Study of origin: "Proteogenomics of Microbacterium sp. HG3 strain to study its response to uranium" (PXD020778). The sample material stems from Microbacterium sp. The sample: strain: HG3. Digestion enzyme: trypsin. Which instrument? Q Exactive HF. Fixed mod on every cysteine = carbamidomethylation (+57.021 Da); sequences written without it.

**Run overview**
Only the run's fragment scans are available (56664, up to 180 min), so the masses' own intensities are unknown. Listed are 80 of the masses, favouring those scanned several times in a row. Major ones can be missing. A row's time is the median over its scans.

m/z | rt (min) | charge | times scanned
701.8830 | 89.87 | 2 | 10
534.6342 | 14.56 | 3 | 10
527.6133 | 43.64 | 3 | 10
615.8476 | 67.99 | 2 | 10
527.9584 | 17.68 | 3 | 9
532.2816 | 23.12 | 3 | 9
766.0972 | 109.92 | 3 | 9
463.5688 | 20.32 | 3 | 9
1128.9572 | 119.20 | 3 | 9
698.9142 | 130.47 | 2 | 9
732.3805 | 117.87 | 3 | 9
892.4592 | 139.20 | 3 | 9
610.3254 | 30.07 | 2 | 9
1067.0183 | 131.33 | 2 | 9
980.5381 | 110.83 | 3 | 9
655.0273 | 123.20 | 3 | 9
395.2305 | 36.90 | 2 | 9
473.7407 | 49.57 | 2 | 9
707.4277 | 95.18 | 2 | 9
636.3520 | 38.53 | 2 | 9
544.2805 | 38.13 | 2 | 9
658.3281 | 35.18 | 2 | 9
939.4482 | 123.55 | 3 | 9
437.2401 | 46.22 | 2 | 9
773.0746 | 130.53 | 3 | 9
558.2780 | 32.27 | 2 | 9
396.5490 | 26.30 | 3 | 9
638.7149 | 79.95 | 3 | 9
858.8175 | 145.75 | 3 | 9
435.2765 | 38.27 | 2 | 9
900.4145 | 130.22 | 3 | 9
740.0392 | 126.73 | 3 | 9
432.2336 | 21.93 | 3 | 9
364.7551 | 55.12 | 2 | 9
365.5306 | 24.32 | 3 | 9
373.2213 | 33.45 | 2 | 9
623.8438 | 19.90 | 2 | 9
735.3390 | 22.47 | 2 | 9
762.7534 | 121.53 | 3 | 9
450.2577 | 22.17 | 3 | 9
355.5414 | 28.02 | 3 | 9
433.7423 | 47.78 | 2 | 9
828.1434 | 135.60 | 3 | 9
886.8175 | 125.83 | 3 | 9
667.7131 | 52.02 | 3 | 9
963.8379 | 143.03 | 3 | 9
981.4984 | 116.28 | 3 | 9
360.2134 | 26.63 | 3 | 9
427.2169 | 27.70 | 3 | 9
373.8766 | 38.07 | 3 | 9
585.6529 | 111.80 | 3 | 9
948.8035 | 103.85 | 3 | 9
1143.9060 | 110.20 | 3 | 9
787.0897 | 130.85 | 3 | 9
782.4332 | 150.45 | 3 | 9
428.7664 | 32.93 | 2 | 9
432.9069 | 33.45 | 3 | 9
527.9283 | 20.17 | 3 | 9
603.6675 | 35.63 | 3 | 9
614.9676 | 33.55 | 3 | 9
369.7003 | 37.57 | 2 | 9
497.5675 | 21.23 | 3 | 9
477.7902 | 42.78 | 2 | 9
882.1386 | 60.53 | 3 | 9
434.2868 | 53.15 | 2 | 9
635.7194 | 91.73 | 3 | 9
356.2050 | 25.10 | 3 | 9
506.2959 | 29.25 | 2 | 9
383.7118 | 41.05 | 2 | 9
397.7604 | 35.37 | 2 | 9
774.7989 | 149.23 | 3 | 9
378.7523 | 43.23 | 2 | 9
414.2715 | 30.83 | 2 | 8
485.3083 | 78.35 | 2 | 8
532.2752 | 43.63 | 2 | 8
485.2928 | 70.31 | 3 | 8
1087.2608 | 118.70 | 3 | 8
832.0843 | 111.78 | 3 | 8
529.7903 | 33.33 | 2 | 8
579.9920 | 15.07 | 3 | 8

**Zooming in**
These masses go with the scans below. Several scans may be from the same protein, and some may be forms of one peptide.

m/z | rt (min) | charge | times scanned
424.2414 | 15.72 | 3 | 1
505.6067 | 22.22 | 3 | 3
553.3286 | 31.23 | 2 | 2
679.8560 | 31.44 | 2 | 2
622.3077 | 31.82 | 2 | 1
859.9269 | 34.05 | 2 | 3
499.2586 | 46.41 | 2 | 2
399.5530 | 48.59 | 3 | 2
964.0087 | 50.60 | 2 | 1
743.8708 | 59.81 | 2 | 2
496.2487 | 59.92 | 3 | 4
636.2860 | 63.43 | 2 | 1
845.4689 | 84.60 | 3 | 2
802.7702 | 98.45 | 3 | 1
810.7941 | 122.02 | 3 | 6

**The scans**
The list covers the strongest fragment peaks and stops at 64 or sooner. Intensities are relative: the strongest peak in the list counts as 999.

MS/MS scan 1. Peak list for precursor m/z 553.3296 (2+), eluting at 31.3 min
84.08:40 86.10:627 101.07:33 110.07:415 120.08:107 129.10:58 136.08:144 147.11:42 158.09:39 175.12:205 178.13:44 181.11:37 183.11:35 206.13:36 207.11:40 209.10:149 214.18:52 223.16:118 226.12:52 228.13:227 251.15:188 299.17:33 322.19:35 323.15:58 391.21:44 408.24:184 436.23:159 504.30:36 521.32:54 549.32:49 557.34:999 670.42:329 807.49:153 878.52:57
Call: LNAHLPLATR
Confidence: 0.99
From: Endonuclease NucS (nucS, A0AAJ5VBD1, Microbacterium maritypicum)
Peak identities: 175.12 -> y(1); 557.34 -> y(5); 670.42 -> y(6); 807.49 -> y(7); 878.52 -> y(8); 228.13 -> b(2); 299.17 -> b(3); 436.23 -> b(4); 549.32 -> b(5); 158.09 -> y(1)-NH3; 408.24 -> a(4); 521.32 -> a(5); 181.11 -> int. AH-CO; 209.10 -> int. AH; 223.16 -> int. HL-CO; 251.15 -> int. HL; 322.19 -> int. AHL; 323.15 -> int. NAH; 86.10 -> Imm-L/I; 110.07 -> Imm-H

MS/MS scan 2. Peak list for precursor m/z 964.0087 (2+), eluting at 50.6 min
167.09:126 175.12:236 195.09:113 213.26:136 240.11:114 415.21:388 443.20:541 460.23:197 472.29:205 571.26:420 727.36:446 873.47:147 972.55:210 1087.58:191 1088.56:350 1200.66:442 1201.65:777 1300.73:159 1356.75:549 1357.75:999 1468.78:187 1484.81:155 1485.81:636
Call: FTGHQGVLDVTVSNPSIR
Confidence: 0.90
Peak identities: 175.12 -> y(1); 472.29 -> y(4); 873.47 -> y(8); 972.55 -> y(9); 1087.58 -> y(10); 1200.66 -> y(11); 1356.75 -> y(13); 1484.81 -> y(14); 443.20 -> b(4); 571.26 -> b(5); 727.36 -> b(7); 415.21 -> a(4); 167.09 -> int. GH-CO; 195.09 -> int. GH

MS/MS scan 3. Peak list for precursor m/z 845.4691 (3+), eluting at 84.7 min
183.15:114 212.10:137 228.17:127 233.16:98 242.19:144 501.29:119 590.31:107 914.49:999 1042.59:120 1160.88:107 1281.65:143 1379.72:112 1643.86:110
Call: KVLGSFLFTGDDVLKPAGVLSGGEK
Confidence: 0.60
From: ABC-F family ATP-binding cassette domain-containing protein (PWF71_07410, A0AAJ6AQM1, Microbacterium maritypicum), if the peptide is right
Peak identities: 590.31 -> y(6); 914.49 -> y(10); 1042.59 -> y(11); 228.17 -> b(2); 1379.72 -> b(13); 242.19 -> int. LK

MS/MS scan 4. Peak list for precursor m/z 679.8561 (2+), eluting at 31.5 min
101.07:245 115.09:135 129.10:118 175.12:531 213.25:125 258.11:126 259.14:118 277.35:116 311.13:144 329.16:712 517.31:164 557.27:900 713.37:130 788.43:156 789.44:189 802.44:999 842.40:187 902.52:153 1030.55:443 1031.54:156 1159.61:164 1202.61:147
Call: RGDIDGVEQLTR
Confidence: 0.99
From: Endonuclease NucS (nucS, A0AAJ5VBD1, Microbacterium maritypicum)
Peak identities: 175.12 -> y(1); 517.31 -> y(4); 802.44 -> y(7); 1030.55 -> y(9); 1202.61 -> y(11); 329.16 -> b(3); 557.27 -> b(5); 713.37 -> b(7); 842.40 -> b(8); 259.14 -> y(2)-NH3; 258.11 -> int. EQ; 101.07 -> Imm-Q

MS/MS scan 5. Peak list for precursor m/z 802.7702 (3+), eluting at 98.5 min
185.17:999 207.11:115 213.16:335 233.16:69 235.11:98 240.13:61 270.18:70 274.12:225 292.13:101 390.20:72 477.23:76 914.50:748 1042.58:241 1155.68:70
Call: VLGSFLFTGDDVLKPAGVLSGGEK
Confidence: 0.90
From: ABC-F family ATP-binding cassette domain-containing protein (PWF71_07410, A0AAJ6AQM1, Microbacterium maritypicum)
Peak identities: 390.20 -> y(4); 477.23 -> y(5); 914.50 -> y(10); 1042.58 -> y(11); 1155.68 -> y(12); 213.16 -> b(2); 270.18 -> b(3); 185.17 -> a(2); 207.11 -> int. SF-CO; 235.11 -> int. SF; 274.12 -> int. GSF-H2O; 292.13 -> int. GSF

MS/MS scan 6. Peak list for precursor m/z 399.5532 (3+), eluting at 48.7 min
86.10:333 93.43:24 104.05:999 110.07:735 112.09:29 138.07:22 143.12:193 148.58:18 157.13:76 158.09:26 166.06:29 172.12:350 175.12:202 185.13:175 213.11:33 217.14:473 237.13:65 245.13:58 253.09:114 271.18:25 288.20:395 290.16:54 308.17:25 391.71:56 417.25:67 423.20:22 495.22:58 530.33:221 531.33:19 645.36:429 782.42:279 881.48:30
Call: MLAVHDLEIR
Confidence: 0.99
From: ABC-F family ATP-binding cassette domain-containing protein (PWF71_07410, A0AAJ6AQM1, Microbacterium maritypicum)
Peak identities: 175.12 -> y(1); 288.20 -> y(2); 417.25 -> y(3); 530.33 -> y(4); 645.36 -> y(5); 782.42 -> y(6); 391.71 -> y(6)(2+); 881.48 -> y(7); 245.13 -> b(2); 158.09 -> y(1)-NH3; 271.18 -> y(2)-NH3; 217.14 -> a(2); 157.13 -> int. LA-CO; 185.13 -> int. LA; 237.13 -> int. VH; 253.09 -> int. HD; 308.17 -> int. AVH; 423.20 -> int. AVHD; 495.22 -> int. HDLE; 86.10 -> Imm-L/I; 104.05 -> Imm-M; 110.07 -> Imm-H; 112.09 -> Imm-R-NH3

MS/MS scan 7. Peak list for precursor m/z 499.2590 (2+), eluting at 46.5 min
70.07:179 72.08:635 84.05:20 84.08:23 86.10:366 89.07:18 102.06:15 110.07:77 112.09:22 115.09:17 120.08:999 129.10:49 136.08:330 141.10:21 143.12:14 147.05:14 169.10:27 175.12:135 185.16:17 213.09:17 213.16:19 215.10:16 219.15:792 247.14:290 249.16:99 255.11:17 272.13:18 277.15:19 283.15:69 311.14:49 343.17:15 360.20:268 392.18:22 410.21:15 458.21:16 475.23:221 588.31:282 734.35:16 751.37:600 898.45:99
Call: VFYLDANR
Confidence: 0.99
From: ABC-F family ATP-binding cassette domain-containing protein (PWF71_07410, A0AAJ6AQM1, Microbacterium maritypicum)
Peak identities: 175.12 -> y(1); 360.20 -> y(3); 475.23 -> y(4); 588.31 -> y(5); 751.37 -> y(6); 898.45 -> y(7); 247.14 -> b(2); 410.21 -> b(3); 272.13 -> y(2)-NH3; 343.17 -> y(3)-NH3; 734.35 -> y(6)-NH3; 219.15 -> a(2); 249.16 -> int. YL-CO; 277.15 -> int. YL; 283.15 -> int. FY-CO; 311.14 -> int. FY; 392.18 -> int. YLD; 72.08 -> Imm-V; 86.10 -> Imm-L/I; 112.09 -> Imm-R-NH3; 120.08 -> Imm-F; 136.08 -> Imm-Y

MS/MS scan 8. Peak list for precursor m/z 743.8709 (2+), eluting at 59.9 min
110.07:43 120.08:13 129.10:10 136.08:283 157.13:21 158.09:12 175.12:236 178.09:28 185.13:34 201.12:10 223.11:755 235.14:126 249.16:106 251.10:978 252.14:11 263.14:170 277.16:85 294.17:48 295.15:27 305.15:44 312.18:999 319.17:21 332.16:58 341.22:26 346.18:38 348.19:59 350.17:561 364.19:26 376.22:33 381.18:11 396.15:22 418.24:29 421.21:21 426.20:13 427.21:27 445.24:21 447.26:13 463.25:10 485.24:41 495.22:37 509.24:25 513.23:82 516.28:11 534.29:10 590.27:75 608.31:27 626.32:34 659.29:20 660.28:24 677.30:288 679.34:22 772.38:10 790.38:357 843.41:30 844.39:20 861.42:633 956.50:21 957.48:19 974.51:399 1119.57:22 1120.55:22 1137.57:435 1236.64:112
Call: SYVYLALSYDHR
Confidence: 0.99
From: Dihydrolipoamide acetyltransferase component of pyruvate dehydrogenase complex (MLI01_19820, A0A4Y4BAF7, Microbacterium maritypicum)
Peak identities: 175.12 -> y(1); 312.18 -> y(2); 427.21 -> y(3); 590.27 -> y(4); 677.30 -> y(5); 790.38 -> y(6); 861.42 -> y(7); 974.51 -> y(8); 1137.57 -> y(9); 1236.64 -> y(10); 251.10 -> b(2); 350.17 -> b(3); 513.23 -> b(4); 626.32 -> b(5); 158.09 -> y(1)-NH3; 294.17 -> y(2)-H2O; 295.15 -> y(2)-NH3; 659.29 -> y(5)-H2O; 660.28 -> y(5)-NH3; 772.38 -> y(6)-H2O; 843.41 -> y(7)-H2O; 844.39 -> y(7)-NH3; 956.50 -> y(8)-H2O; 957.48 -> y(8)-NH3; 1119.57 -> y(9)-H2O; 1120.55 -> y(9)-NH3; 332.16 -> b(3)-H2O; 495.22 -> b(4)-H2O; 608.31 -> b(5)-H2O; 679.34 -> b(6)-H2O; 223.11 -> a(2); 157.13 -> int. LA-CO; 185.13 -> int. LA; 201.12 -> int. LS; 235.14 -> int. YV-CO; 249.16 -> int. YL-CO; 263.14 -> int. YV; 277.16 -> int. YL; 346.18 -> int. LSY-H2O; 348.19 -> int. YLA; 364.19 -> int. LSY; 376.22 -> int. VYL; 426.20 -> int. YVY; 447.26 -> int. VYLA; 110.07 -> Imm-H; 136.08 -> Imm-Y

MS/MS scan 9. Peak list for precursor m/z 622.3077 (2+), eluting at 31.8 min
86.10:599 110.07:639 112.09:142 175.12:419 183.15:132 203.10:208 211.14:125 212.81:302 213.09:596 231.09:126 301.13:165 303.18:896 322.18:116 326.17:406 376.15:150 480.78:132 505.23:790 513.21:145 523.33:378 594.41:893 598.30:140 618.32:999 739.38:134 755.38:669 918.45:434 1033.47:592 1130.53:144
Call: LPDYHLSDAGR
Confidence: 0.99
Peak identities: 175.12 -> y(1); 303.18 -> y(3); 505.23 -> y(5); 618.32 -> y(6); 755.38 -> y(7); 918.45 -> y(8); 1033.47 -> y(9); 1130.53 -> y(10); 211.14 -> b(2); 326.17 -> b(3); 739.38 -> b(6); 183.15 -> a(2); 213.09 -> int. PD; 301.13 -> int. YH; 376.15 -> int. PDY; 513.21 -> int. PDYH; 86.10 -> Imm-L/I; 110.07 -> Imm-H; 112.09 -> Imm-R-NH3

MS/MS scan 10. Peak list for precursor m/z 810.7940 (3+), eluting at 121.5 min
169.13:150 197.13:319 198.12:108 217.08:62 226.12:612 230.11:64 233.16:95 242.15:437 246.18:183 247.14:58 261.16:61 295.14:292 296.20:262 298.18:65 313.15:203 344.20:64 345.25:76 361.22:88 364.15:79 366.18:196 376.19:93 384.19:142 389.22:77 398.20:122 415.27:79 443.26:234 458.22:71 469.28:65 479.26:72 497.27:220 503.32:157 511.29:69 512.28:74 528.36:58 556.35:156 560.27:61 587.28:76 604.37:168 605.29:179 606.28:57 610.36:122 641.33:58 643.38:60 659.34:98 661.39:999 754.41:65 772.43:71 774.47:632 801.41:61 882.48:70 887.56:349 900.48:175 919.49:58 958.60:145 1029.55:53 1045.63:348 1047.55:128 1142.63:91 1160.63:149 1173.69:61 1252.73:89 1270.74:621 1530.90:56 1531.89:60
Call: GALFDTPVVFLPQSAILGTGTVVK
Confidence: 0.99
From: Dihydrolipoamide acetyltransferase component of pyruvate dehydrogenase complex (MLI01_19820, A0A4Y4BAF7, Microbacterium maritypicum)
Peak identities: 246.18 -> y(2); 345.25 -> y(3); 503.32 -> y(5); 604.37 -> y(6); 661.39 -> y(7); 774.47 -> y(8); 887.56 -> y(9); 958.60 -> y(10); 1045.63 -> y(11); 1173.69 -> y(12); 1270.74 -> y(13); 1530.90 -> y(15); 242.15 -> b(3); 389.22 -> b(4); 605.29 -> b(6); 801.41 -> b(8); 900.48 -> b(9); 1047.55 -> b(10); 1160.63 -> b(11); 643.38 -> y(7)-H2O; 1252.73 -> y(13)-H2O; 587.28 -> b(6)-H2O; 882.48 -> b(9)-H2O; 1142.63 -> b(11)-H2O; 361.22 -> a(4); 169.13 -> int. PV-CO; 197.13 -> int. PV; 198.12 -> int. PQ-CO; 217.08 -> int. DT; 226.12 -> int. PQ; 233.16 -> int. LF-CO; 247.14 -> int. VF; 261.16 -> int. LF; 295.14 -> int. PQS-H2O; 296.20 -> int. PVV; 298.18 -> int. TPV; 313.15 -> int. PQS; 364.15 -> int. FDT; 376.19 -> int. LFD; 384.19 -> int. PQSA; 443.26 -> int. PVVF; 497.27 -> int. PQSAI; 556.35 -> int. PVVFL; 610.36 -> int. PQSAIL; 1531.89 -> y(15) iso1

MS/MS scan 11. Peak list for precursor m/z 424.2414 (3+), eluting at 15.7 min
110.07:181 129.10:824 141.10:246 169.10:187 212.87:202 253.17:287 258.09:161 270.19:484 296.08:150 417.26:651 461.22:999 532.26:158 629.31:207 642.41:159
Call: LRFPKPAPCGK
Confidence: 0.99
From: ABC-F family ATP-binding cassette domain-containing protein (PWF71_07410, A0AAJ6AQM1, Microbacterium maritypicum)
Peak identities: 461.22 -> y(4); 532.26 -> y(5); 629.31 -> y(6); 270.19 -> b(2); 417.26 -> b(3); 642.41 -> b(5); 129.10 -> y(1)-H2O; 253.17 -> b(2)-NH3; 141.10 -> int. PA-CO; 169.10 -> int. PA; 258.09 -> int. PC

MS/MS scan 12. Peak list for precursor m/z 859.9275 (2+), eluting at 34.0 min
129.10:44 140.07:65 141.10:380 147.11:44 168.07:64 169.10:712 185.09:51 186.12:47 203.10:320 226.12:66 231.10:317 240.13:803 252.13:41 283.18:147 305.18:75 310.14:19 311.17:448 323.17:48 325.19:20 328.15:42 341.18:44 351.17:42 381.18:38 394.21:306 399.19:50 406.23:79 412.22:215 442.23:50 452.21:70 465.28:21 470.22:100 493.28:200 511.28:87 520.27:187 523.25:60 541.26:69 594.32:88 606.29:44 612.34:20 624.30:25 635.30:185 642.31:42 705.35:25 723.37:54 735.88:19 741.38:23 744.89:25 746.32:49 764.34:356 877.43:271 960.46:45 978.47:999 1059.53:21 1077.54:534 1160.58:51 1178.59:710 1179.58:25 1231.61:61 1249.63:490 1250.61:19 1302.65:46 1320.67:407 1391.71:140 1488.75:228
Call: TEPAAATVTIEDNTGTK
Confidence: 0.99
Peak identities: 147.11 -> y(1); 305.18 -> y(3); 406.23 -> y(4); 520.27 -> y(5); 635.30 -> y(6); 764.34 -> y(7); 877.43 -> y(8); 978.47 -> y(9); 1077.54 -> y(10); 1178.59 -> y(11); 1249.63 -> y(12); 1320.67 -> y(13); 1391.71 -> y(14); 1488.75 -> y(15); 744.89 -> y(15)(2+); 231.10 -> b(2); 328.15 -> b(3); 399.19 -> b(4); 470.22 -> b(5); 541.26 -> b(6); 642.31 -> b(7); 741.38 -> b(8); 129.10 -> y(1)-H2O; 746.32 -> y(7)-H2O; 960.46 -> y(9)-H2O; 1059.53 -> y(10)-H2O; 1160.58 -> y(11)-H2O; 1231.61 -> y(12)-H2O; 1302.65 -> y(13)-H2O; 735.88 -> y(15)-H2O(2+); 310.14 -> b(3)-H2O; 381.18 -> b(4)-H2O; 452.21 -> b(5)-H2O; 523.25 -> b(6)-H2O; 624.30 -> b(7)-H2O; 723.37 -> b(8)-H2O; 203.10 -> a(2); 442.23 -> a(5); 141.10 -> int. PA-CO; 169.10 -> int. PA; 240.13 -> int. PAA; 311.17 -> int. PAAA; 412.22 -> int. PAAAT; 511.28 -> int. PAAATV

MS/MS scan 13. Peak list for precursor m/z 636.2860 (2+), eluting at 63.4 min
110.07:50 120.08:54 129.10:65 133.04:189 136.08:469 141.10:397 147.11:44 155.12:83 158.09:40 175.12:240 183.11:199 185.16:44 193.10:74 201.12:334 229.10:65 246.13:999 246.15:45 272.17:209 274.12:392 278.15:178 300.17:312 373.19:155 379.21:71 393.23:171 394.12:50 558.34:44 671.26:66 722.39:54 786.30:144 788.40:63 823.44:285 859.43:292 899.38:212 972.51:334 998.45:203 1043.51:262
Call: CLVLDYDDMK
Confidence: 0.99
From: Endonuclease NucS (nucS, A0AAJ5VBD1, Microbacterium maritypicum)
Peak identities: 147.11 -> y(1); 278.15 -> y(2); 671.26 -> y(5); 786.30 -> y(6); 899.38 -> y(7); 998.45 -> y(8); 274.12 -> b(2); 373.19 -> b(3); 129.10 -> y(1)-H2O; 133.04 -> a(1); 246.13 -> a(2); 394.12 -> int. DYD; 136.08 -> Imm-Y

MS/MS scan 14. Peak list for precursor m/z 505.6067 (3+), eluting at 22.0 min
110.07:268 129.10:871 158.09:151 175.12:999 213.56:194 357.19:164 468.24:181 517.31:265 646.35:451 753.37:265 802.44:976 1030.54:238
Against scan 4, this peptide measures about 156.10 Da heavier. Recurring here: scan 4's y(1), y(4), y(7) and y(9).
Call: RRGDIDGVEQLTR
Confidence: 0.90
From: Endonuclease NucS (nucS, A0AAJ5VBD1, Microbacterium maritypicum)
Peak identities: 175.12 -> y(1); 517.31 -> y(4); 646.35 -> y(5); 802.44 -> y(7); 1030.54 -> y(9); 357.19 -> b(6)(2+); 158.09 -> y(1)-NH3; 468.24 -> b(4)-NH3; 753.37 -> b(7)-NH3

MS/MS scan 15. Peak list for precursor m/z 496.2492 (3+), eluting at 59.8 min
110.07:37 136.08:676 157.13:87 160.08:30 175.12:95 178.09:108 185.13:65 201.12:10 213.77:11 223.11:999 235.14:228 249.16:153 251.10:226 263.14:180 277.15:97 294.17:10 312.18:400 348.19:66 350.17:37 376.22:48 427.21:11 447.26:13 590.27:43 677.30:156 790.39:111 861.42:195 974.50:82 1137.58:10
The same neutral mass as scan 8, in a different charge state and at about the same time. The peaks in common include scan 8's y(2), y(3), y(4), y(5), y(6), y(7), y(8) and y(9).
Call: SYVYLALSYDHR
Confidence: 0.99
From: Dihydrolipoamide acetyltransferase component of pyruvate dehydrogenase complex (MLI01_19820, A0A4Y4BAF7, Microbacterium maritypicum)
Peak identities: 175.12 -> y(1); 312.18 -> y(2); 427.21 -> y(3); 590.27 -> y(4); 677.30 -> y(5); 790.39 -> y(6); 861.42 -> y(7); 974.50 -> y(8); 1137.58 -> y(9); 251.10 -> b(2); 350.17 -> b(3); 294.17 -> y(2)-H2O; 223.11 -> a(2); 157.13 -> int. LA-CO; 185.13 -> int. LA; 201.12 -> int. LS; 235.14 -> int. YV-CO; 249.16 -> int. YL-CO; 263.14 -> int. YV; 277.15 -> int. YL; 348.19 -> int. YLA; 376.22 -> int. VYL; 447.26 -> int. VYLA; 110.07 -> Imm-H; 136.08 -> Imm-Y

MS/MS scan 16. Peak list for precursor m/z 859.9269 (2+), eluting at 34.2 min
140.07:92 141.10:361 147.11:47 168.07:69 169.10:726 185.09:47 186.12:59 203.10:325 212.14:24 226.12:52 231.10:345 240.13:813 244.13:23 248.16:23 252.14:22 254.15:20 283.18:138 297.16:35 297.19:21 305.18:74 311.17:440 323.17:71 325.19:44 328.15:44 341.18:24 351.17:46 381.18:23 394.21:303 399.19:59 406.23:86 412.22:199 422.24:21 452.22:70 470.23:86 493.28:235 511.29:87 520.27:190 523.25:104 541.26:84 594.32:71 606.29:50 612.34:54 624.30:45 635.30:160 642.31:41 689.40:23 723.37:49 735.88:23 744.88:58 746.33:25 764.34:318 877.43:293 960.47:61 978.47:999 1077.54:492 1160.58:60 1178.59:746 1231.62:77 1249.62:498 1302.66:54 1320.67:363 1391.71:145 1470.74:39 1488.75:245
Same precursor as scan 12 and at about the same time. The peaks in common include that scan's y(9), y(10), y(11), y(12), y(13), y(14), y(15) and y(15)(2+).
Call: TEPAAATVTIEDNTGTK
Confidence: 0.99
Peak identities: 147.11 -> y(1); 248.16 -> y(2); 305.18 -> y(3); 406.23 -> y(4); 520.27 -> y(5); 635.30 -> y(6); 764.34 -> y(7); 877.43 -> y(8); 978.47 -> y(9); 1077.54 -> y(10); 1178.59 -> y(11); 1249.62 -> y(12); 1320.67 -> y(13); 1391.71 -> y(14); 1488.75 -> y(15); 744.88 -> y(15)(2+); 231.10 -> b(2); 328.15 -> b(3); 399.19 -> b(4); 470.23 -> b(5); 541.26 -> b(6); 642.31 -> b(7); 746.33 -> y(7)-H2O; 960.47 -> y(9)-H2O; 1160.58 -> y(11)-H2O; 1231.62 -> y(12)-H2O; 1302.66 -> y(13)-H2O; 1470.74 -> y(15)-H2O; 735.88 -> y(15)-H2O(2+); 381.18 -> b(4)-H2O; 452.22 -> b(5)-H2O; 523.25 -> b(6)-H2O; 624.30 -> b(7)-H2O; 723.37 -> b(8)-H2O; 203.10 -> a(2); 141.10 -> int. PA-CO; 169.10 -> int. PA; 226.12 -> int. AAT-H2O; 240.13 -> int. PAA; 244.13 -> int. AAT; 311.17 -> int. PAAA; 412.22 -> int. PAAAT; 511.29 -> int. PAAATV

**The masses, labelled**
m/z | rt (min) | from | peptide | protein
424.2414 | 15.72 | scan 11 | LRFPKPAPCGK | ABC-F family ATP-binding cassette domain-containing protein (A0AAJ6AQM1)
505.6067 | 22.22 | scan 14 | RRGDIDGVEQLTR | nucS
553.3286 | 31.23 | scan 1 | LNAHLPLATR | nucS
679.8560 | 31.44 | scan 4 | RGDIDGVEQLTR | nucS
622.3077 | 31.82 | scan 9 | LPDYHLSDAGR | -
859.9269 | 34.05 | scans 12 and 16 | TEPAAATVTIEDNTGTK | -
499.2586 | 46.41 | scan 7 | VFYLDANR | ABC-F family ATP-binding cassette domain-containing protein (A0AAJ6AQM1)
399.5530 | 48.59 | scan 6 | MLAVHDLEIR | ABC-F family ATP-binding cassette domain-containing protein (A0AAJ6AQM1)
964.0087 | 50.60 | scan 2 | FTGHQGVLDVTVSNPSIR | -
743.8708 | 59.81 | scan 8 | SYVYLALSYDHR | Dihydrolipoamide acetyltransferase component of pyruvate dehydrogenase complex (A0A4Y4BAF7)
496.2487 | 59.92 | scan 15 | SYVYLALSYDHR | Dihydrolipoamide acetyltransferase component of pyruvate dehydrogenase complex (A0A4Y4BAF7)
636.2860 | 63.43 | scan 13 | CLVLDYDDMK | nucS
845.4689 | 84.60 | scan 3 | KVLGSFLFTGDDVLKPAGVLSGGEK (uncertain) | ABC-F family ATP-binding cassette domain-containing protein (A0AAJ6AQM1), if the peptide is right
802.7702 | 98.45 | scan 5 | VLGSFLFTGDDVLKPAGVLSGGEK | ABC-F family ATP-binding cassette domain-containing protein (A0AAJ6AQM1)
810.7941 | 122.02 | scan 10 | GALFDTPVVFLPQSAILGTGTVVK | Dihydrolipoamide acetyltransferase component of pyruvate dehydrogenase complex (A0A4Y4BAF7)

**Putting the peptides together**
- Scans 1, 4, 13 and 14: 4 peptides of Endonuclease NucS (nucS, A0AAJ5VBD1, Microbacterium maritypicum). These scans cover residues 16-25, 162-174 and 212-221 of its 231 residues.
- Scans 5, 6, 7 and 11: 4 peptides of ABC-F family ATP-binding cassette domain-containing protein (PWF71_07410, A0AAJ6AQM1, Microbacterium maritypicum). These scans cover residues 1-10, 225-232, 313-323 and 425-448 of its 532 residues. Scan 3 may belong here too.
- Scans 8, 10 and 15: 2 peptides of Dihydrolipoamide acetyltransferase component of pyruvate dehydrogenase complex (MLI01_19820, A0A4Y4BAF7, Microbacterium maritypicum). These scans cover residues 508-531 and 548-559 of its 588 residues.